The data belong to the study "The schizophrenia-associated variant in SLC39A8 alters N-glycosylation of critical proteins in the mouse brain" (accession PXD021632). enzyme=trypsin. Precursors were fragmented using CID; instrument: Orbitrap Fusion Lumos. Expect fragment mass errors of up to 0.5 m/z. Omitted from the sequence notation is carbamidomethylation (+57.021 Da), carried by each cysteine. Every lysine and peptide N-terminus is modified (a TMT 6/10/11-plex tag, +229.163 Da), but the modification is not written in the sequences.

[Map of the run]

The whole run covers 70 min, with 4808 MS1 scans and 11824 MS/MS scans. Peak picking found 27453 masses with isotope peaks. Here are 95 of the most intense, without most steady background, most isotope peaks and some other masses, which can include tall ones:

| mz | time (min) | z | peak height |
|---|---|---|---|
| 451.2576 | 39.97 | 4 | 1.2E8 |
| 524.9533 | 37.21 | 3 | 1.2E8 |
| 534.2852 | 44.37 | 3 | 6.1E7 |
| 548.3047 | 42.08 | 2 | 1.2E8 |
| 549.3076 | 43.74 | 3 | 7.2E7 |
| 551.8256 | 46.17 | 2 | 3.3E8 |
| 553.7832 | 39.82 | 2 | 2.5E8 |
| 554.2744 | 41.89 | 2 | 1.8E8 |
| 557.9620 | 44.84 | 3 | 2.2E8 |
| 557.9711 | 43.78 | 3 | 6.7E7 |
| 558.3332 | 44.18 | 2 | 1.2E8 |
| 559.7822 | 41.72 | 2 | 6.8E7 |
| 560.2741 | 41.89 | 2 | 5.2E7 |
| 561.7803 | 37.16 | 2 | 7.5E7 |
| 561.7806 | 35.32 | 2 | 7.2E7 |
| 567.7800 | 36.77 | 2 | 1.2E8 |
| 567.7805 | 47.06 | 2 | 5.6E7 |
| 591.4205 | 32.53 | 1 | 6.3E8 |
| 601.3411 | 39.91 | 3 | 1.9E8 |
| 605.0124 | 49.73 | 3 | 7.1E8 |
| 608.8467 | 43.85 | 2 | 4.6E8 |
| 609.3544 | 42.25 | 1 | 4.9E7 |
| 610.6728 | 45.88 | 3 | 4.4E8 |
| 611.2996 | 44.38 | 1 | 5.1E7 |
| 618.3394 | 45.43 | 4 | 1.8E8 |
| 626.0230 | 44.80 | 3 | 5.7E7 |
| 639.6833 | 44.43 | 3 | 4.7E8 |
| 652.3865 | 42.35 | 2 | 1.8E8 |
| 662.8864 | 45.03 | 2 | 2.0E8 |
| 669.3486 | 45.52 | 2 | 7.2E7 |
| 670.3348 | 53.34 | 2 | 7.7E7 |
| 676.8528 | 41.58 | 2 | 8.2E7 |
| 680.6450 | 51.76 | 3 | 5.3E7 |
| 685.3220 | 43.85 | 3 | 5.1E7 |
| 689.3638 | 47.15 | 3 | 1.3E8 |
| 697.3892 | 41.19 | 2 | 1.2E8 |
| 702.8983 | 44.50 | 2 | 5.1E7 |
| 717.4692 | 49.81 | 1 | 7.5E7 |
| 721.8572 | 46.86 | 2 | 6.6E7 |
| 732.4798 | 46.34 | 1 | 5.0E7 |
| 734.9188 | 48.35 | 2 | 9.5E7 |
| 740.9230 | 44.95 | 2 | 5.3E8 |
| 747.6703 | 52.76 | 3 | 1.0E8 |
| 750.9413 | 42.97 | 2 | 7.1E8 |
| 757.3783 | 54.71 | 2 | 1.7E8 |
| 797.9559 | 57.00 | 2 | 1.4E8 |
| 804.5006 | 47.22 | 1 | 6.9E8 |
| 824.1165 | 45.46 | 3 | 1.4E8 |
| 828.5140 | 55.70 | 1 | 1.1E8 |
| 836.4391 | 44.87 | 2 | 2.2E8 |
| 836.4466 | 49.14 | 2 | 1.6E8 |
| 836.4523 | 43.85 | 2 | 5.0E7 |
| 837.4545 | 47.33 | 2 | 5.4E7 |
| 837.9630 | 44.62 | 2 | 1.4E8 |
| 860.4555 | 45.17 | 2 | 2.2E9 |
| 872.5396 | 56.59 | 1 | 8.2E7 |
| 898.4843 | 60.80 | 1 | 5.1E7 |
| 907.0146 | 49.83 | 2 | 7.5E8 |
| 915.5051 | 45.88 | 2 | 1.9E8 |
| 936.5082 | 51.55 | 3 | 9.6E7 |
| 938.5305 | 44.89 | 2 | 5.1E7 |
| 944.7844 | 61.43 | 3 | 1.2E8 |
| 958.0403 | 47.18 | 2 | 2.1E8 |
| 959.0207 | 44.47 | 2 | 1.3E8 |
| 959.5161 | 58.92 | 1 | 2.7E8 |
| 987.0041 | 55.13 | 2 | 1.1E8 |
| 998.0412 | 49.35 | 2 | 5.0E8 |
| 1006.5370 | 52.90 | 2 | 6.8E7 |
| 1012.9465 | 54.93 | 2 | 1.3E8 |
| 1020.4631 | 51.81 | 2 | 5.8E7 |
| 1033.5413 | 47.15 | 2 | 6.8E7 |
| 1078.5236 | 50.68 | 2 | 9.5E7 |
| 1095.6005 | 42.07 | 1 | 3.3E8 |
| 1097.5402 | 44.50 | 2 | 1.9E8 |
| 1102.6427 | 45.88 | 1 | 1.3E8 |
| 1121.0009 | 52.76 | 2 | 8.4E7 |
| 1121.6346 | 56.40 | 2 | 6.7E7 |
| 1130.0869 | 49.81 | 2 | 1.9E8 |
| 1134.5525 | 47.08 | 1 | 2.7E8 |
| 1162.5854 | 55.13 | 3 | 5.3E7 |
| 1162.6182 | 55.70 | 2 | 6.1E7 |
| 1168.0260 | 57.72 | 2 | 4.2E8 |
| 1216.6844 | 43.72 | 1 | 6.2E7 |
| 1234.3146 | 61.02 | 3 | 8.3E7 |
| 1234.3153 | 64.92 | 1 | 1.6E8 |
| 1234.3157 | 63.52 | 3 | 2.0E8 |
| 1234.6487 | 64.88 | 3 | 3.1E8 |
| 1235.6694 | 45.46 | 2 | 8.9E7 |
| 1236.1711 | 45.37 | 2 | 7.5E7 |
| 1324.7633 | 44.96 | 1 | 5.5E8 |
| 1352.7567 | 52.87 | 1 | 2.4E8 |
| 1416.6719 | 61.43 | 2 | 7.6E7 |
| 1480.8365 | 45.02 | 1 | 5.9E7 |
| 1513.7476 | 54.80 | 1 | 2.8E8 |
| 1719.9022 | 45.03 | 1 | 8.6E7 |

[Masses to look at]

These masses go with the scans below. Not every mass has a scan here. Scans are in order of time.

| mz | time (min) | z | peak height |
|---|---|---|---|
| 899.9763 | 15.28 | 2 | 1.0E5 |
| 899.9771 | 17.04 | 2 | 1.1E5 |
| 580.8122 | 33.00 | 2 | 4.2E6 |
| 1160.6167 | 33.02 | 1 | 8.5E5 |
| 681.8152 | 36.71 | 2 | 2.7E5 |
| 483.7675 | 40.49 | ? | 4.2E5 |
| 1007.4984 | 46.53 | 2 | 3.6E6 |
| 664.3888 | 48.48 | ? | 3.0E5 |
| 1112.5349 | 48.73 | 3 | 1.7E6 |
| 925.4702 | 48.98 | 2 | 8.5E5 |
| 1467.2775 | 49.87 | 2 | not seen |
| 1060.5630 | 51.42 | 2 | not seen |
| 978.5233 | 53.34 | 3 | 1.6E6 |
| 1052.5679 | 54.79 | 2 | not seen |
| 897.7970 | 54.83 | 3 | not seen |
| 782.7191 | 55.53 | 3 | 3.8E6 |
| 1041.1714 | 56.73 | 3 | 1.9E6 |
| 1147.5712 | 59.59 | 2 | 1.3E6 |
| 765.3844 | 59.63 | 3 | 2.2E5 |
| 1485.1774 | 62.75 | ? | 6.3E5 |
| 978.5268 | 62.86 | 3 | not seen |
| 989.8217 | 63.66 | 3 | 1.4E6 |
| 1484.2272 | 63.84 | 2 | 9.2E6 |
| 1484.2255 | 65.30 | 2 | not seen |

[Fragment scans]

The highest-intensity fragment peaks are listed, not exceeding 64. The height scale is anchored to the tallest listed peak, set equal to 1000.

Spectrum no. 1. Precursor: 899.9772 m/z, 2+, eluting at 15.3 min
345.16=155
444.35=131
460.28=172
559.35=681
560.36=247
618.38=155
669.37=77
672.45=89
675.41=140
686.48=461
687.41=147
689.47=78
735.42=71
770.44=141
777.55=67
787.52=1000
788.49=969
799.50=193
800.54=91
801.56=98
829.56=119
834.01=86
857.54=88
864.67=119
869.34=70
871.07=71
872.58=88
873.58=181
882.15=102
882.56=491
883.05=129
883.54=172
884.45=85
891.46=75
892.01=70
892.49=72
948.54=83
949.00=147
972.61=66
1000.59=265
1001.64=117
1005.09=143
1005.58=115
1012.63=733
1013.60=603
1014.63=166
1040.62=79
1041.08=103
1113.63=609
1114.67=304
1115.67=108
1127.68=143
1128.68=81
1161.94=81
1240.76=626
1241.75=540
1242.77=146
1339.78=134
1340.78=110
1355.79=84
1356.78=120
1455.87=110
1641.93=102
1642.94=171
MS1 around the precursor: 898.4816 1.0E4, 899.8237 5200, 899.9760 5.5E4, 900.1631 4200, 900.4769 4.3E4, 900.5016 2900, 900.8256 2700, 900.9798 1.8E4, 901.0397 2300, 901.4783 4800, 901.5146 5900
Peak annotations:
460.28: y3 +WVR
686.48: y5 +PE
799.50: y6 +L
1012.63: y8 +NV
1127.68: y9 +D
1240.76: y10 +L
1355.79: y11 +D
345.16: b1 +D
444.35: b2 +V
559.35: b3 +D
672.45: b4 +L
787.52: b5 +D
1000.59: b7 +NV
1113.63: b8 +L
1339.78: b10 +PE
770.44: b5-NH3
972.61: a7
560.36: b3 iso1
687.41: y5 iso1
800.54: y6 iso1
1001.64: b7 iso1
1013.60: y8 iso1
1114.67: b8 iso1
1128.68: y9 iso1
1241.75: y10 iso1
1340.78: b10 iso1
ID: DVDLDNVLPEWVR 0.99

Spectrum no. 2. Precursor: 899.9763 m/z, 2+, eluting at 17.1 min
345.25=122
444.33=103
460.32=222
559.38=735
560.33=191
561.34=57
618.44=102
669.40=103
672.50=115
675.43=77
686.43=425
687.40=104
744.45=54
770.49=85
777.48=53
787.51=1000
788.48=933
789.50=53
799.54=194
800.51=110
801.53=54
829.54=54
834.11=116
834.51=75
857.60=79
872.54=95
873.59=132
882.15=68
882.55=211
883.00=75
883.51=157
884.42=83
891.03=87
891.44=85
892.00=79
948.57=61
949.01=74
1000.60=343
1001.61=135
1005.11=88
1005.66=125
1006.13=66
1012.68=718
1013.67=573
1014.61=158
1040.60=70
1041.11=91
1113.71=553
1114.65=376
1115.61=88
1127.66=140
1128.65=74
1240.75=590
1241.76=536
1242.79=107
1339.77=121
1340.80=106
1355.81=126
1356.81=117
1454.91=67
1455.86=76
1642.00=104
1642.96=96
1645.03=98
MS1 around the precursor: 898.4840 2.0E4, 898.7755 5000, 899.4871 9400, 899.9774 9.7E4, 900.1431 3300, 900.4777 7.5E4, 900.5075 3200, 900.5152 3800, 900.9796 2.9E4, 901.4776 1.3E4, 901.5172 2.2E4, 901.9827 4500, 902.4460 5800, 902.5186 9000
The same precursor as scan 1, but 2 min later. The peaks in common include that scan's b10, y3, y5, y6, y8, y9, y10 and y11.
Peak annotations:
460.32: y3 +WVR
686.43: y5 +PE
799.54: y6 +L
1012.68: y8 +NV
1127.66: y9 +D
1240.75: y10 +L
1355.81: y11 +D
1454.91: y12 +V
345.25: b1 +D
444.33: b2 +V
559.38: b3 +D
672.50: b4 +L
787.51: b5 +D
1000.60: b7 +NV
1113.71: b8 +L
1339.77: b10 +PE
770.49: b5-NH3
669.40: y5-NH3 or y11-H2O^2
891.03: prec-H2O^2
560.33: b3 iso1
687.40: y5 iso1
800.51: y6 iso1
1001.61: b7 iso1
1013.67: y8 iso1
1114.65: b8 iso1
1128.65: y9 iso1
1241.76: y10 iso1
1340.80: b10 iso1
1356.81: y11 iso1
1455.86: y12 iso1
ID: DVDLDNVLPEWVR 0.99

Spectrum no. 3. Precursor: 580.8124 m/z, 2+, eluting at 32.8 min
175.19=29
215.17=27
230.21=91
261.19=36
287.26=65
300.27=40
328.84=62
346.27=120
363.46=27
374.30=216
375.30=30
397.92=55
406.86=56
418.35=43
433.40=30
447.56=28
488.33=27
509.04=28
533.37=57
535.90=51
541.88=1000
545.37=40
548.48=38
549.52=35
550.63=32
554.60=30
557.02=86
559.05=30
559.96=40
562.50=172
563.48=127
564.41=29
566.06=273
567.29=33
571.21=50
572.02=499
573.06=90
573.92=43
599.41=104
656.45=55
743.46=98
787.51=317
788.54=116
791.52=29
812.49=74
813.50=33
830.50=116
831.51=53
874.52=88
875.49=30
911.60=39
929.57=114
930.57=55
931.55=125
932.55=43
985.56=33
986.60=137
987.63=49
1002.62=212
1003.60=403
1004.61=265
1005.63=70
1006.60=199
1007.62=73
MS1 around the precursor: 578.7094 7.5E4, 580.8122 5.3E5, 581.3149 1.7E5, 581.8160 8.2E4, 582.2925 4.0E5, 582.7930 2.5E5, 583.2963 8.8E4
Peak annotations:
175.19: y1 +R
418.35: y4 +SVG
562.50: y6 +GS
787.51: y8 +PQ
874.52: y9 +S
287.26: b1 +G
374.30: b2 +S
599.41: b4 +PQ
656.45: b5 +G
743.46: b6 +S
830.50: b7 +S
929.57: b8 +V
986.60: b9 +G
215.17: y2-NH3
488.33: y5-NH3
545.37: y6-NH3
812.49: b7-H2O
911.60: b8-H2O
346.27: a2
572.02: prec-H2O^2
375.30: b2 iso1
788.54: y8 iso1
831.51: b7 iso1
875.49: y9 iso1
930.57: b8 iso1
987.63: b9 iso1
ID: GSPQGSSVGR 0.99

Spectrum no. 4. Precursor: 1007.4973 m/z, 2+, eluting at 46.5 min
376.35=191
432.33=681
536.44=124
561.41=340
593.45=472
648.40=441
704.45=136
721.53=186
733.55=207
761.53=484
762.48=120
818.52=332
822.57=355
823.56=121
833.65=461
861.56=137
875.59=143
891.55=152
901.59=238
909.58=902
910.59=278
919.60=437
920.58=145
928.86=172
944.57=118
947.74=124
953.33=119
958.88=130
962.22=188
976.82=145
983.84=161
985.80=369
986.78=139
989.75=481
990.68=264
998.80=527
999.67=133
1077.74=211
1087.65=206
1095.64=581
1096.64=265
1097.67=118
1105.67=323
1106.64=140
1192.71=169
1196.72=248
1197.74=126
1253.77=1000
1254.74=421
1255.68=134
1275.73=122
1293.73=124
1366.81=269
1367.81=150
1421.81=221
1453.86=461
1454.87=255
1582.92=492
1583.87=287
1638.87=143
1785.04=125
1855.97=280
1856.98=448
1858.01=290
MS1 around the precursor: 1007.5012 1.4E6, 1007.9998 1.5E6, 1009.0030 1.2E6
Peak annotations:
376.35: y1 +K
536.44: y2 +C
593.45: y3 +G
721.53: y4 +Q
822.57: y5 +T
909.58: y6 +S
1095.64: y7 +W
1196.72: y8 +T
1253.77: y9 +G
1366.81: y10 +L
1453.86: y11 +S
1582.92: y12 +E
432.33: b2 +SN(deam)
561.41: b3 +E
648.40: b4 +S
761.53: b5 +L
818.52: b6 +G
919.60: b7 +T
1105.67: b8 +W
1192.71: b9 +S
1293.73: b10 +T
1421.81: b11 +Q
1638.87: b13 +GC
704.45: y4-NH3
901.59: b7-H2O
1087.65: b8-H2O
1275.73: b10-H2O
733.55: a5
891.55: y6-H2O or a7
1077.74: y7-H2O or a8
998.80: prec-H2O^2
762.48: b5 iso1
823.56: y5 iso1
910.59: y6 iso1
920.58: b7 iso1
1096.64: y7 iso1
1106.64: b8 iso1
1197.74: y8 iso1
1254.74: y9 iso1
1367.81: y10 iso1
1454.87: y11 iso1
1583.87: y12 iso1
ID: SN(deam)ESLGTWSTQGCK 0.95

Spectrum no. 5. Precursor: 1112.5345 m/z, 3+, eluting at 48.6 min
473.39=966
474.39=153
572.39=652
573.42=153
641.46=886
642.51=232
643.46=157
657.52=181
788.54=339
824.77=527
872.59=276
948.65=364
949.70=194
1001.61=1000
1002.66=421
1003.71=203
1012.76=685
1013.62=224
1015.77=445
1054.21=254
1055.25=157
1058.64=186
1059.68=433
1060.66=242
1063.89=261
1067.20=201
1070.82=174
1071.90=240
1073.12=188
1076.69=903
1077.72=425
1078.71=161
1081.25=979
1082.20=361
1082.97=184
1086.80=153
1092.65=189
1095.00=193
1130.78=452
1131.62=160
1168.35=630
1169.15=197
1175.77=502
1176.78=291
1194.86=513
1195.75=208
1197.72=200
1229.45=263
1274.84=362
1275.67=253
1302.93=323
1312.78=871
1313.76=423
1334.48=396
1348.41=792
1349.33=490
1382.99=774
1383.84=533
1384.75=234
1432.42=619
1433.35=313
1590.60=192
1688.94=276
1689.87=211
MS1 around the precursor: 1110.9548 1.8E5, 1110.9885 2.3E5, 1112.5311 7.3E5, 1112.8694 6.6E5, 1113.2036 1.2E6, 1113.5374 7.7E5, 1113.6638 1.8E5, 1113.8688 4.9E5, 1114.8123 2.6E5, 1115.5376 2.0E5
Peak annotations:
473.39: y2 +PK
641.46: y4 +PA
788.54: y5 +F
948.65: y6 +C
1076.69: y7 +Q
1175.77: y8 +V
1383.84: y10 +AH
824.77: y12^2 +YT
1168.35: y18^2
1382.99: y22^2
572.39: b3 +IND
872.59: b6 +ATQ
1001.61: b7 +E
1197.72: b9 +PV
1688.94: b13
1081.25: b17^2
1130.78: b18^2 +V
1194.86: b19^2 +Q
1274.84: b20^2 +C
1348.41: b21^2 +F
1432.42: b23^2 +PA
1058.64: y7-H2O
1012.76: y15^2 or b16^2
1312.78: y9 or b10
474.39: y2 iso1
573.42: b3 iso1
642.51: y4 iso1
949.70: y6 iso1
1002.66: b7 iso1
1077.72: y7 iso1
1176.78: y8 iso1
1384.75: y10 iso1
1689.87: b13 iso1
ID: INDATQEPVN(deam)CTN(deam)YTAHVQCFPAPK 0.60; INDATQEPVN(deam)CTNYTAHVQ(deam)CFPAPK 0.10
Positional isomers that this scan does not fully resolve.

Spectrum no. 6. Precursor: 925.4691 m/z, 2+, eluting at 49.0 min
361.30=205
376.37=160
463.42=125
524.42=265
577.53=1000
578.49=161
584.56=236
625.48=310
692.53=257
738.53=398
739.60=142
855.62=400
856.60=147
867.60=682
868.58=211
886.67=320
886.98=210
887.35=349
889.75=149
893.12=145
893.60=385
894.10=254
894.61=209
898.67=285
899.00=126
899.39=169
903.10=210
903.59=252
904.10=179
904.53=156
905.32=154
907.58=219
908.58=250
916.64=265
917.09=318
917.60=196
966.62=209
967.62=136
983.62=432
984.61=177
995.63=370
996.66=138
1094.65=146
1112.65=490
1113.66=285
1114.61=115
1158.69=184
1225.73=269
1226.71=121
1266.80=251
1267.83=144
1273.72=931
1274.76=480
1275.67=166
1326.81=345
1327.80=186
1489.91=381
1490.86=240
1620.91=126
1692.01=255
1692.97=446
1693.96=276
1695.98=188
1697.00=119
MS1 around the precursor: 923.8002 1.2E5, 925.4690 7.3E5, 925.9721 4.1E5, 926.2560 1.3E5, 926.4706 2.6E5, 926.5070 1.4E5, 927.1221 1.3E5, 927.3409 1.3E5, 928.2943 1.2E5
Peak annotations:
376.37: y1 +K
463.42: y2 +S
577.53: y3 +N
692.53: y4 +N(deam)
855.62: y5 +Y
983.62: y6 +Q
1112.65: y7 +E
1225.73: y8 +L
1326.81: y9 +T
1489.91: y10 +Y
361.30: b1 +M
524.42: b2 +Y
625.48: b3 +T
738.53: b4 +L
867.60: b5 +E
995.63: b6 +Q
1158.69: b7 +Y
1273.72: b8 +N(deam)
966.62: y6-NH3
1094.65: y7-H2O
916.64: prec-H2O^2
578.49: y3 iso1
739.60: b4 iso1
856.60: y5 iso1
868.58: b5 iso1
967.62: y6-NH3 iso1
984.61: y6 iso1
996.66: b6 iso1
1113.66: y7 iso1
1226.71: y8 iso1
1274.76: b8 iso1
1327.80: y9 iso1
1490.86: y10 iso1
ID: MYTLEQYN(deam)NSK 0.95

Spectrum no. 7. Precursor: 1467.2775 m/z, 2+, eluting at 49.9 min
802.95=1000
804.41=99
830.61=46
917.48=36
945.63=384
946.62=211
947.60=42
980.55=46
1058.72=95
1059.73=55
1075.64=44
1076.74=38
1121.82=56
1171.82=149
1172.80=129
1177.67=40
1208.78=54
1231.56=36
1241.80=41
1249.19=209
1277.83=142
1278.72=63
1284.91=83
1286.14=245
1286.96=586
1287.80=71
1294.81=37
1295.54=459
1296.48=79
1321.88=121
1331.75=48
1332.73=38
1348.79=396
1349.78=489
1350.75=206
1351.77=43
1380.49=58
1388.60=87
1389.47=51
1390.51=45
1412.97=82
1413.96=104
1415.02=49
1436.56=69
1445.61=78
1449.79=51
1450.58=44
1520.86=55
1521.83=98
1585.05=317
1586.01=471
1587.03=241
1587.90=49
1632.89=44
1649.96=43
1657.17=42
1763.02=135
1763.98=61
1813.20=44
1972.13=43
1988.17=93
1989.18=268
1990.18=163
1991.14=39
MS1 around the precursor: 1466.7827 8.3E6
Peak annotations:
1177.67: y11
1349.78: y13 +AT
1521.83: y15 +GD
1649.96: y16 +Q
1763.02: y17 +L
1989.18: y19 +LI
1295.54: y22^2 +QKD
830.61: b3 +DQK
945.63: b4 +D
1058.72: b5 +L
1171.82: b6 +I
1284.91: b7 +L
1412.97: b8 +Q
1585.05: b10 +GD
1208.78: b19^2
1331.75: y13-H2O
1632.89: y16-NH3
1972.13: y19-NH3
1988.17: a15
946.62: b4 iso1
1059.73: b5 iso1
1172.80: b6 iso1
1350.75: y13 iso1
1763.98: y17 iso1
1990.18: y19 iso1
ID: DQKDLILQGDATTGTDGN(deam)LELTR 0.85; DQKDLILQ(deam)GDATTGTDGNLELTR 0.05
Positional isomers that this scan does not fully resolve.

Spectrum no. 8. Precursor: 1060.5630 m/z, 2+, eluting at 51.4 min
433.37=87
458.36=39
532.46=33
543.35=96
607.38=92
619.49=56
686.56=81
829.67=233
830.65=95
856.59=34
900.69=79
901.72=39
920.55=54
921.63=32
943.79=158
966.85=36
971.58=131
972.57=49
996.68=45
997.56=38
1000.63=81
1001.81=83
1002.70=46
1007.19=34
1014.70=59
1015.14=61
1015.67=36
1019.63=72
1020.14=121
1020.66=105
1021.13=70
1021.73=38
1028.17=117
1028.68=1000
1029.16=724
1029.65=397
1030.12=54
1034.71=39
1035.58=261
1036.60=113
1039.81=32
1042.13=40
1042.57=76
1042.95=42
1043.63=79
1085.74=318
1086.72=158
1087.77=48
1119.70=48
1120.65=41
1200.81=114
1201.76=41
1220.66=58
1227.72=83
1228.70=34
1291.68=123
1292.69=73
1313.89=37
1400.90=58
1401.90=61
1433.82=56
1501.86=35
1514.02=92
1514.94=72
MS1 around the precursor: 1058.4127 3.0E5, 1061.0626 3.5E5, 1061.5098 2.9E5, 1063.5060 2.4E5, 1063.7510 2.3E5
Peak annotations:
433.37: y2 +GK
532.46: y3 +V
619.49: y4 +S
829.67: y6 +PL
900.69: y7 +A
1014.70: y8 +N
1085.74: y9 +A
543.35: y9^2
1200.81: y10 +D
1313.89: y11 +L
1400.90: y12 +S
1514.02: y13 +I
607.38: b3 +DM(ox)N(deam)
920.55: b6 +ISL
1035.58: b7 +D
1220.66: b9 +AN
1291.68: b10 +A
1501.86: b12 +PL
996.68: y8-H2O
830.65: y6 iso1
901.72: y7 iso1
921.63: b6 iso1
1036.60: b7 iso1
1086.72: y9 iso1
1201.76: y10 iso1
1292.69: b10 iso1
1401.90: y12 iso1
1514.94: y13 iso1
ID: DM(ox)N(deam)ISLDANAPLSVGK 0.95

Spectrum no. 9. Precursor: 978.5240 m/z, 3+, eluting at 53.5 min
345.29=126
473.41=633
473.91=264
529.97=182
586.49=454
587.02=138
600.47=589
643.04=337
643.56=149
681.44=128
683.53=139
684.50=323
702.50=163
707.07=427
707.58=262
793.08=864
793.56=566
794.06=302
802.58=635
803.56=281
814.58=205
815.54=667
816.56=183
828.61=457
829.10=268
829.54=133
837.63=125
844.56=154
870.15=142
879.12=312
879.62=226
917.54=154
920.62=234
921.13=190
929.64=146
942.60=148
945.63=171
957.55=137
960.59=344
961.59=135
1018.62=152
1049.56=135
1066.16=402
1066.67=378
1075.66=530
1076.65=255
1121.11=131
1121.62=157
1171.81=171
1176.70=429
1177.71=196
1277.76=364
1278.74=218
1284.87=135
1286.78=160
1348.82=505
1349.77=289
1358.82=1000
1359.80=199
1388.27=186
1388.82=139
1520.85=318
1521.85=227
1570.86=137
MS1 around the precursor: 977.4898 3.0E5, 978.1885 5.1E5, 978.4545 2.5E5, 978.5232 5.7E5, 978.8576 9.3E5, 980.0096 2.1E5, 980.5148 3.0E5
Peak annotations:
802.58: y7
917.54: y8 +D
1018.62: y9 +T
1075.66: y10 +G
1176.70: y11 +T
1277.76: y12 +T
1348.82: y13 +A
1520.85: y15 +GD
345.29: b1 +D
473.41: b2 +Q
945.63: b4 +KD
529.97: b5^2 +L
1171.81: b6 +I
586.49: b6^2
1284.87: b7 +L
643.04: b7^2
707.07: b8^2 +Q
793.08: b10^2 +GD
828.61: b11^2 +A
879.12: b12^2 +T
929.64: b13^2 +T
1066.16: b16^2 +GTD
870.15: b12-H2O^2
920.62: b13-H2O^2
803.56: y7 iso1
1076.65: y10 iso1
1177.71: y11 iso1
1278.74: y12 iso1
1349.77: y13 iso1
1521.85: y15 iso1
ID: DQKDLILQGDATTGTDGNLELTR via the M+1 peak 0.99

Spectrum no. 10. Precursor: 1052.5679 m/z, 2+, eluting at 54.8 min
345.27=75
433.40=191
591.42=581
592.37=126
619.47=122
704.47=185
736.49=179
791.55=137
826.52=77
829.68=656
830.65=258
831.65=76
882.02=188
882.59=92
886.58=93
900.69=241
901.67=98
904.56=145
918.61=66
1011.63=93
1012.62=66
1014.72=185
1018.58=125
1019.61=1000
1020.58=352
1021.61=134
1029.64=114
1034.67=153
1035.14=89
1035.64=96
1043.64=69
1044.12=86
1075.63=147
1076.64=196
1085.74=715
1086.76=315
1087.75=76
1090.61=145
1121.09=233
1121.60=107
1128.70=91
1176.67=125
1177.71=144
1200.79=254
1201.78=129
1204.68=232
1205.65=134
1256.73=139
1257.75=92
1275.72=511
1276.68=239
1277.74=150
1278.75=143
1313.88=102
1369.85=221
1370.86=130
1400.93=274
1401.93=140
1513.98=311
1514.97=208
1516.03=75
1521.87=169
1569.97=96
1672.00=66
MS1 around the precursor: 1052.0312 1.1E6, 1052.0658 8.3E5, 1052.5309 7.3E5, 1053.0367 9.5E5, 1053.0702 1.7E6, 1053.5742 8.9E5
Relative to scan 8, this peptide measures about 15.99 Da lighter. Recurring here: scan 8's y6, y7, y8, y9, y10, y11, y12 and y13. Shifted by that mass: scan 8's b3 to 591.42, b6 to 904.56, b7 to 1019.61, b9 to 1204.68, b10 to 1275.72.
Peak annotations:
433.40: y2 +GK
619.47: y4 +SV
829.68: y6 +PL
900.69: y7 +A
1014.72: y8 +N
1085.74: y9 +A
1200.79: y10 +D
1313.88: y11 +L
1400.93: y12 +S
1513.98: y13 +I
345.27: b1 +D
591.42: b3 +MN(deam)
704.47: b4 +I
791.55: b5 +S
904.56: b6 +L
1019.61: b7 +D
1090.61: b8 +A
1204.68: b9 +N
1275.72: b10 +A
1672.00: b14
882.59: y7-H2O
886.58: b6-H2O
1176.67: a9
1043.64: prec-H2O^2
592.37: b3 iso1
830.65: y6 iso1
901.67: y7 iso1
1020.58: b7 iso1
1086.76: y9 iso1
1201.78: y10 iso1
1205.65: b9 iso1
1276.68: b10 iso1
1401.93: y12 iso1
1514.97: y13 iso1
ID: DMN(deam)ISLDANAPLSVGK 0.98

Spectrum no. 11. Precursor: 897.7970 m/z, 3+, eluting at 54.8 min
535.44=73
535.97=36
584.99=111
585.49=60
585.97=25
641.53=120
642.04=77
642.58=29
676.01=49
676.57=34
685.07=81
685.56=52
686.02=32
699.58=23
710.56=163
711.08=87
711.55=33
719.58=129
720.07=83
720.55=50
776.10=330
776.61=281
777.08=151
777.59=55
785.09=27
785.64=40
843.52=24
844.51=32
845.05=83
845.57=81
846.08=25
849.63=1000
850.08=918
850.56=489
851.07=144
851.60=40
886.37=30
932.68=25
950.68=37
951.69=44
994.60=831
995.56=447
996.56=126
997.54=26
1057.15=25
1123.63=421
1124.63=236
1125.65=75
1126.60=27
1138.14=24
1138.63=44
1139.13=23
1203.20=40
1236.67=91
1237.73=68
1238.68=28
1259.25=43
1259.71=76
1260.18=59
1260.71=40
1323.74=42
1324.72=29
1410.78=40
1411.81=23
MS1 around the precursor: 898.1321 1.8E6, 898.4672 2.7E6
Peak annotations:
994.60: y8
1123.63: y9 +E
1236.67: y10 +L
1323.74: y11 +S
1410.78: y12 +S
584.99: b9^2
641.53: b10^2 +L
685.07: b11^2 +S
785.09: b13^2 +SL
849.63: b14^2 +E
1138.14: b19^2
1259.25: b21^2 +EI
719.58: b12-H2O^2
776.10: b13-H2O^2
710.56: a5
995.56: y8 iso1
1124.63: y9 iso1
1237.73: y10 iso1
1324.72: y11 iso1
1411.81: y12 iso1
ID: SHGVQTMVVLSSLEPN(deam)TTYEIR 0.75

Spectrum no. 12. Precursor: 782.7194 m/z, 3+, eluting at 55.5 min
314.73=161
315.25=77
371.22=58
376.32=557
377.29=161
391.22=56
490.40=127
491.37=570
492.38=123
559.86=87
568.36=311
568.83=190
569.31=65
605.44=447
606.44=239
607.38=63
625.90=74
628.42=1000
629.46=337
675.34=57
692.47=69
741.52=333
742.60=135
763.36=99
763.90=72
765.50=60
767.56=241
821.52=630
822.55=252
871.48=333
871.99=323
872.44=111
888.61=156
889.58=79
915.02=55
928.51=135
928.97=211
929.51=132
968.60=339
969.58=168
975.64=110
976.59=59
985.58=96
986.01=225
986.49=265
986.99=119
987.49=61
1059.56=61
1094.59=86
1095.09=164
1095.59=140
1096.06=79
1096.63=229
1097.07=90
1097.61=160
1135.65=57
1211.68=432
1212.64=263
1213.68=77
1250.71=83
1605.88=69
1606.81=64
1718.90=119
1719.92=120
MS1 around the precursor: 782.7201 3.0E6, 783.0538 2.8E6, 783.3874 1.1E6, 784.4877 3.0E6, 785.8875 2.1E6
Peak annotations:
376.32: y1 +K
491.37: y2 +N(deam)
628.42: y3 +H
314.73: y3^2
741.52: y4 +L
371.22: y4^2
888.61: y5 +F
975.64: y6 +S
1135.65: y7 +C
568.36: y7^2
1250.71: y8 +N(deam)
625.90: y8^2
763.36: y10^2 +FQ
871.48: y12^2 +SE
985.58: y14^2 +ID
490.40: b2 +FI
605.44: b3 +D
692.47: b4 +S
821.52: b5 +E
968.60: b6 +F
1096.63: b7 +Q
1211.68: b8 +N(deam)
1605.88: b11 +CSF
1718.90: b12 +L
928.51: b13^2 +H
492.38: y2 iso1
629.46: y3 iso1
742.60: y4 iso1
822.55: b5 iso1
889.58: y5 iso1
969.58: b6 iso1
1212.64: b8 iso1
1606.81: b11 iso1
1719.92: b12 iso1
ID: FIDSEFQN(deam)CSFLHN(deam)K 0.99

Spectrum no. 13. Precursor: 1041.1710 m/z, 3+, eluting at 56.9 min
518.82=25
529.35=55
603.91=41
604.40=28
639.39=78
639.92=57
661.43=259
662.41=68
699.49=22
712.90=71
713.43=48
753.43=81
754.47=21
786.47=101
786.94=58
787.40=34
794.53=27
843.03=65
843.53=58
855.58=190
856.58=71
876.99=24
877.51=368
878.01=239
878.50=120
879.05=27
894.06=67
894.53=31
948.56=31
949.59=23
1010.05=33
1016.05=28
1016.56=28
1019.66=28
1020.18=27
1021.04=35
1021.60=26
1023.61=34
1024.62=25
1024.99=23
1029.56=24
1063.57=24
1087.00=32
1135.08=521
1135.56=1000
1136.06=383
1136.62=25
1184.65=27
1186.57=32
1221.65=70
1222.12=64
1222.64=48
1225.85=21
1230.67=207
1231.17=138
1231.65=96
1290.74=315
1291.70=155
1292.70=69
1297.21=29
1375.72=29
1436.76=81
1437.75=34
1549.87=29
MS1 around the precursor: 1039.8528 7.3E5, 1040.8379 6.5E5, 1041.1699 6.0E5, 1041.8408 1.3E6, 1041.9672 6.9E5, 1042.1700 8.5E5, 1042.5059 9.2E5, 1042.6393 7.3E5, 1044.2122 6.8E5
Peak annotations:
1135.56: y10
948.56: y16^2
713.43: y6-H2O
ID: M(ox)ISSYVGENAEFERQFLSGELEVEL 0.35

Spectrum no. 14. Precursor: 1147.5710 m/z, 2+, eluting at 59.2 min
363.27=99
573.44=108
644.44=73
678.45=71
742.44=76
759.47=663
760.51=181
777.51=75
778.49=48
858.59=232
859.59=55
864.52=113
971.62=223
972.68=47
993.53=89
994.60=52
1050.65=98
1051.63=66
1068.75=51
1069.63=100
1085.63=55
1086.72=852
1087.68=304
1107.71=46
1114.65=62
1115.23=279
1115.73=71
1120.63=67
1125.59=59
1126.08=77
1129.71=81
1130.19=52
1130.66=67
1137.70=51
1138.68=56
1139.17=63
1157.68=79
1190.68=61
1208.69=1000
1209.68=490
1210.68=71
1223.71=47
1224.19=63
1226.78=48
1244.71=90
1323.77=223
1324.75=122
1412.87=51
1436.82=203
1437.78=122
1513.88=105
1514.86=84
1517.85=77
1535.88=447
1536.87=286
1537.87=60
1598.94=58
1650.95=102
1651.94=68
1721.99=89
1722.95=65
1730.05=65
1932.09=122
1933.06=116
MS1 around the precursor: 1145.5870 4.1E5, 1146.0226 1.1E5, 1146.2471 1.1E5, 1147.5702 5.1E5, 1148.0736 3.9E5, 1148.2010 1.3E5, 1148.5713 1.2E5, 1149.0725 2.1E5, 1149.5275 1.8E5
Peak annotations:
363.27: y3 +STR
678.45: y6 +LSN(deam)
777.51: y7 +V
864.52: y8 +S
1050.65: y9 +W
1137.70: y10 +S
1208.69: y11 +A
1323.77: y12 +N(deam)
1436.82: y13 +I
1535.88: y14 +V
1650.95: y15 +D
1721.99: y16 +A
573.44: b3 +NTQ
644.44: b4 +A
759.47: b5 +D
858.59: b6 +V
971.62: b7 +I
1086.72: b8 +N(deam)
1157.68: b9 +A
1244.71: b10 +S
1730.05: b14
1932.09: b16 +SN(deam)
1120.63: y10-NH3
1190.68: y11-H2O
742.44: b5-NH3
1068.75: b8-H2O
1069.63: b8-NH3
1226.78: b10-H2O
1412.87: b11-H2O
1598.94: b13-H2O
1129.71: a9
1138.68: prec-H2O^2
778.49: y7 iso1
859.59: b6 iso1
972.68: b7 iso1
1051.63: y9 iso1
1087.68: b8 iso1
1209.68: y11 iso1
1324.75: y12 iso1
1437.78: y13 iso1
1536.87: y14 iso1
1651.94: y15 iso1
1722.95: y16 iso1
ID: NTQADVIN(deam)ASWSVLSN(deam)STR 0.99

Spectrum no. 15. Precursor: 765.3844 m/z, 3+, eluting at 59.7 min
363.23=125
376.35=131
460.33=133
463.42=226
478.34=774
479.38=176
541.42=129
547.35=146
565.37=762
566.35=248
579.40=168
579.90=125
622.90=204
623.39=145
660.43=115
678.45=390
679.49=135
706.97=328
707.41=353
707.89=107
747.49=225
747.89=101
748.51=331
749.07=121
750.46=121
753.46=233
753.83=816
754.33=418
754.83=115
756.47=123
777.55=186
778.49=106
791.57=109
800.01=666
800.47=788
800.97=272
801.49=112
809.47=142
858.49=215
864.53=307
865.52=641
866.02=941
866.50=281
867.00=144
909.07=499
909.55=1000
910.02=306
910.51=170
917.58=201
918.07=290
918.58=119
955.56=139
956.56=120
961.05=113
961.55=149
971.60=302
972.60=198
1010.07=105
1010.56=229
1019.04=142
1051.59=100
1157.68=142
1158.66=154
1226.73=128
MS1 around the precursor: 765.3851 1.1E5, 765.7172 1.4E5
Same neutral mass as scan 14, at another charge and at about the same time. Recurring here: scan 14's b6, b7, b9, y3, y6, y7 and y8.
Peak annotations:
363.23: y3 +STR
478.34: y4 +N(deam)
565.37: y5 +S
678.45: y6 +L
777.55: y7 +V
864.53: y8 +S
858.49: b6
971.60: b7 +I
1157.68: b9 +N(deam)A
579.40: b9^2
622.90: b10^2 +S
865.52: b14^2
909.07: b15^2 +S
1010.07: b17^2 +N(deam)S
460.33: y4-H2O
547.35: y5-H2O
660.43: y6-H2O
1226.73: b10-H2O
706.97: b11-H2O^2
750.46: b12-H2O^2
800.01: b13-H2O^2
1051.59: b18-H2O^2
479.38: y4 iso1
566.35: y5 iso1
679.49: y6 iso1
778.49: y7 iso1
972.60: b7 iso1
ID: NTQADVIN(deam)ASWSVLSN(deam)STR 0.65; N(deam)TQADVINASWSVLSN(deam)STR 0.30
Positional isomers that this scan does not fully resolve.

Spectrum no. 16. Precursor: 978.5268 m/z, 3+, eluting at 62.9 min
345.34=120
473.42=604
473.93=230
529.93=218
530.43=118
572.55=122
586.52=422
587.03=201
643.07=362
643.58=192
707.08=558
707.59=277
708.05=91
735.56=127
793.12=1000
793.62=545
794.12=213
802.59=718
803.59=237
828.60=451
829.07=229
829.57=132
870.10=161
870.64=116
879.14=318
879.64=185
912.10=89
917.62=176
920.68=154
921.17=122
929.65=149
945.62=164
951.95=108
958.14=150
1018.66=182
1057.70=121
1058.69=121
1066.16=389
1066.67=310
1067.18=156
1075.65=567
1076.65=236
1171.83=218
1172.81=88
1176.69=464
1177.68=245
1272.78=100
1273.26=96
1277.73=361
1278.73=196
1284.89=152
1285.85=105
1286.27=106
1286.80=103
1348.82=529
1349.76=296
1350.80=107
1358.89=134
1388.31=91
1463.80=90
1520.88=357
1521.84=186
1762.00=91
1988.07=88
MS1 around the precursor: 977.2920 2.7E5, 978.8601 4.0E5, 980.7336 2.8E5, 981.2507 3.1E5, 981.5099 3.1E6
Peak annotations:
802.59: y7
917.62: y8 +D
1018.66: y9 +T
1075.65: y10 +G
1176.69: y11 +T
1277.73: y12 +T
1348.82: y13 +A
1463.80: y14 +D
1520.88: y15 +G
1762.00: y17 +LQ
1988.07: y19 +LI
345.34: b1 +D
473.42: b2 +Q
945.62: b4 +KD
1058.69: b5 +L
529.93: b5^2
1171.83: b6 +I
586.52: b6^2
1284.89: b7 +L
643.07: b7^2
707.08: b8^2 +Q
735.56: b9^2 +G
793.12: b10^2 +D
828.60: b11^2 +A
879.14: b12^2 +T
929.65: b13^2 +T
958.14: b14^2 +G
1066.16: b16^2 +TD
1272.78: b20^2
870.10: b12-H2O^2
920.68: b13-H2O^2
803.59: y7 iso1
1076.65: y10 iso1
1172.81: b6 iso1
1177.68: y11 iso1
1278.73: y12 iso1
1285.85: b7 iso1
1349.76: y13 iso1
1521.84: y15 iso1
ID: DQKDLILQGDATTGTDGNLELTR via the M+1 peak 0.99

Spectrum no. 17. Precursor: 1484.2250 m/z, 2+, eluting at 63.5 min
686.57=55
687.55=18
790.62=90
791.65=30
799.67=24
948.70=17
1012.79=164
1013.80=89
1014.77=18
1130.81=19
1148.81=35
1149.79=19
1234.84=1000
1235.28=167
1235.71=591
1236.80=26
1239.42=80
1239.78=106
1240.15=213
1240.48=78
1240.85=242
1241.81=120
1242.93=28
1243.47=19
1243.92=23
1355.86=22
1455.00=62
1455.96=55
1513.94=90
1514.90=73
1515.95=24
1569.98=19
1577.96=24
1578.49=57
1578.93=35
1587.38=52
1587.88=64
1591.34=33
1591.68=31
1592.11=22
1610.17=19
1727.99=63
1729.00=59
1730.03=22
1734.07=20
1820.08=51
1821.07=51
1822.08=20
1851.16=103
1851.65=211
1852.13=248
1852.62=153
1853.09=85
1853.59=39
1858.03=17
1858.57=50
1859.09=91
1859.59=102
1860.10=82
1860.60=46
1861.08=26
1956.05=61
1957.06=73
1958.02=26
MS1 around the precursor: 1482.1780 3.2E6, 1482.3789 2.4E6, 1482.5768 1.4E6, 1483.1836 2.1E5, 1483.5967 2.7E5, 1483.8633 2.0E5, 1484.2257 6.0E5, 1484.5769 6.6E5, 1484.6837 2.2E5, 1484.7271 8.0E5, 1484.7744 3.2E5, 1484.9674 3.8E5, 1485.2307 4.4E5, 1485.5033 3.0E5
Compared with scan 1, the neutral mass is about 1168.50 Da heavier. The peaks in common include that scan's y5, y6, y8, y10 and y11. Moved by the same mass: that scan's b1 to 1513.94 (b12 here), b3 to 1727.99 (b14 here), b5 to 1956.05 (b16 here).
Peak annotations:
686.57: y5
799.67: y6 +L
1012.79: y8 +NV
1240.85: y10 +LD
1355.86: y11 +D
1455.00: y12 +V
1820.08: y15 +SYD
1239.78: y22^2
790.62: b5
948.70: b7 +SA
1148.81: b9 +TV
1513.94: b12 +SYD
1727.99: b14 +VD
1956.05: b16 +LD
1130.81: b9-H2O
687.55: y5 iso1
791.65: b5 iso1
1013.80: y8 iso1
1149.79: b9 iso1
1241.81: y10 iso1
1455.96: y12 iso1
1514.90: b12 iso1
1729.00: b14 iso1
1821.07: y15 iso1
1957.06: b16 iso1
ID: YPNADSATVSYDVDLDNVLPEWVR 0.99

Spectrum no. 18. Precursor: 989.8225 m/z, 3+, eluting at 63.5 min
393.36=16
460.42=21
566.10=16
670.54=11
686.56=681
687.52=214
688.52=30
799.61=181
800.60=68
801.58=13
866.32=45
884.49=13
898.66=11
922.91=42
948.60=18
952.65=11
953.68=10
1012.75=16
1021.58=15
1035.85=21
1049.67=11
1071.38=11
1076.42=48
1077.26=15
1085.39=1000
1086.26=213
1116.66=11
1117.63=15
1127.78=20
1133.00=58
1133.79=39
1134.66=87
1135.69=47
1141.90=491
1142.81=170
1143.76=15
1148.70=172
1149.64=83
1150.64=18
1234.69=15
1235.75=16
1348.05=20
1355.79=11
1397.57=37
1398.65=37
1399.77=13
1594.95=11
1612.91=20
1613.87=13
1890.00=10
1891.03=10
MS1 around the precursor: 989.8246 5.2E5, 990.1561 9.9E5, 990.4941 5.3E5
The same neutral mass as scan 17, at another charge and at about the same time. The peaks in common include scan 17's b7, b9, y5, y6 and y11.
Peak annotations:
460.42: y3 +WVR
686.56: y5 +PE
799.61: y6 +L
898.66: y7 +V
1127.78: y9 +DN
1355.79: y11 +DL
393.36: b1 +Y
948.60: b7
1049.67: b8 +T
1148.70: b9 +V
1235.75: b10 +S
1612.91: b13 +YDV
1035.85: b17^2
1085.39: b18^2 +V
1141.90: b19^2 +L
1348.05: b22^2 +PEW
1397.57: b23^2 +V
1076.42: b18-H2O^2
687.52: y5 iso1
800.60: y6 iso1
1149.64: b9 iso1
1613.87: b13 iso1
ID: YPNADSATVSYDVDLDNVLPEWVR 0.99

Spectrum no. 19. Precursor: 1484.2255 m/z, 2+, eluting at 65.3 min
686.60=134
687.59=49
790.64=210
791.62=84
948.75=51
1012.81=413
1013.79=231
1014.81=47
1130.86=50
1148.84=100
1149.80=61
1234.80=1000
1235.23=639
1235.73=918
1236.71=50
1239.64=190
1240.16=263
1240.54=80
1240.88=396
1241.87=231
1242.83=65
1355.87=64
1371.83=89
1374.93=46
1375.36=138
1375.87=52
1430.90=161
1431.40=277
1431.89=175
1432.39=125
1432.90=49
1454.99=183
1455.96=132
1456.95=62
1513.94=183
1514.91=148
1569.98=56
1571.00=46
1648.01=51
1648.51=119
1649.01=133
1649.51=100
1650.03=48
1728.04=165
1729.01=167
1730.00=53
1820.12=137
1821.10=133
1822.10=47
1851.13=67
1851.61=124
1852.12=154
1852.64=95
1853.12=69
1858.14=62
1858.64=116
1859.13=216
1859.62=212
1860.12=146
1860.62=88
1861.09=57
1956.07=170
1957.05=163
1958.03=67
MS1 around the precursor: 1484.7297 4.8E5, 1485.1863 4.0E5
Same precursor as scan 17, but 2 min later. Recurring here: scan 17's b14, b16, y5, y8, y10, y11, y12 and y15.
Peak annotations:
686.60: y5
1012.81: y8 +NVL
1240.88: y10 +LD
1355.87: y11 +D
1454.99: y12 +V
1569.98: y13 +D
1820.12: y15 +SY
790.64: b5
948.75: b7 +SA
1148.84: b9 +TV
1513.94: b12 +SYD
1728.04: b14 +VD
1956.07: b16 +LD
1130.86: b9-H2O
687.59: y5 iso1
791.62: b5 iso1
1013.79: y8 iso1
1149.80: b9 iso1
1241.87: y10 iso1
1455.96: y12 iso1
1514.91: b12 iso1
1571.00: y13 iso1
1729.01: b14 iso1
1821.10: y15 iso1
1957.05: b16 iso1
ID: YPNADSATVSYDVDLDNVLPEWVR 0.90

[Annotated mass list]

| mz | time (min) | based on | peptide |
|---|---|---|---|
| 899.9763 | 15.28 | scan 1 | DVDLDNVLPEWVR |
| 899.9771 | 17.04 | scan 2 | DVDLDNVLPEWVR |
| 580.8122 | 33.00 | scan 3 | GSPQGSSVGR |
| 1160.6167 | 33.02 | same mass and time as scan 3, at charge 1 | GSPQGSSVGR |
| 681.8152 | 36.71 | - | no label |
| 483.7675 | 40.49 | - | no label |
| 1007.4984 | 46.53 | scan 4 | SN(deam)ESLGTWSTQGCK |
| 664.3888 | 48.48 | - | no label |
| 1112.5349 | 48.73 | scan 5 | INDATQEPVN(deam)CTN(deam)YTAHVQCFPAPK (uncertain) |
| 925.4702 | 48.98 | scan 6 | MYTLEQYN(deam)NSK |
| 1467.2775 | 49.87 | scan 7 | DQKDLILQGDATTGTDGN(deam)LELTR (site uncertain) |
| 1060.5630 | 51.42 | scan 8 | DM(ox)N(deam)ISLDANAPLSVGK |
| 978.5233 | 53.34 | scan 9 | DQKDLILQGDATTGTDGNLELTR via the M+1 peak |
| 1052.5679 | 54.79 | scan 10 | DMN(deam)ISLDANAPLSVGK |
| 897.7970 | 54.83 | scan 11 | SHGVQTMVVLSSLEPN(deam)TTYEIR (uncertain) |
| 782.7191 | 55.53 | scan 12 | FIDSEFQN(deam)CSFLHN(deam)K |
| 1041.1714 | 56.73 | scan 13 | M(ox)ISSYVGENAEFERQFLSGELEVEL (only a guess) |
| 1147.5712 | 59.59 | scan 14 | NTQADVIN(deam)ASWSVLSN(deam)STR |
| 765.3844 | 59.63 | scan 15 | NTQADVIN(deam)ASWSVLSN(deam)STR (site uncertain) |
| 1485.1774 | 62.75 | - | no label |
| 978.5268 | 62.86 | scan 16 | DQKDLILQGDATTGTDGNLELTR via the M+1 peak |
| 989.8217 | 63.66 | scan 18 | YPNADSATVSYDVDLDNVLPEWVR |
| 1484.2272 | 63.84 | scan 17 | YPNADSATVSYDVDLDNVLPEWVR |
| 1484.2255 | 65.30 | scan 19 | YPNADSATVSYDVDLDNVLPEWVR |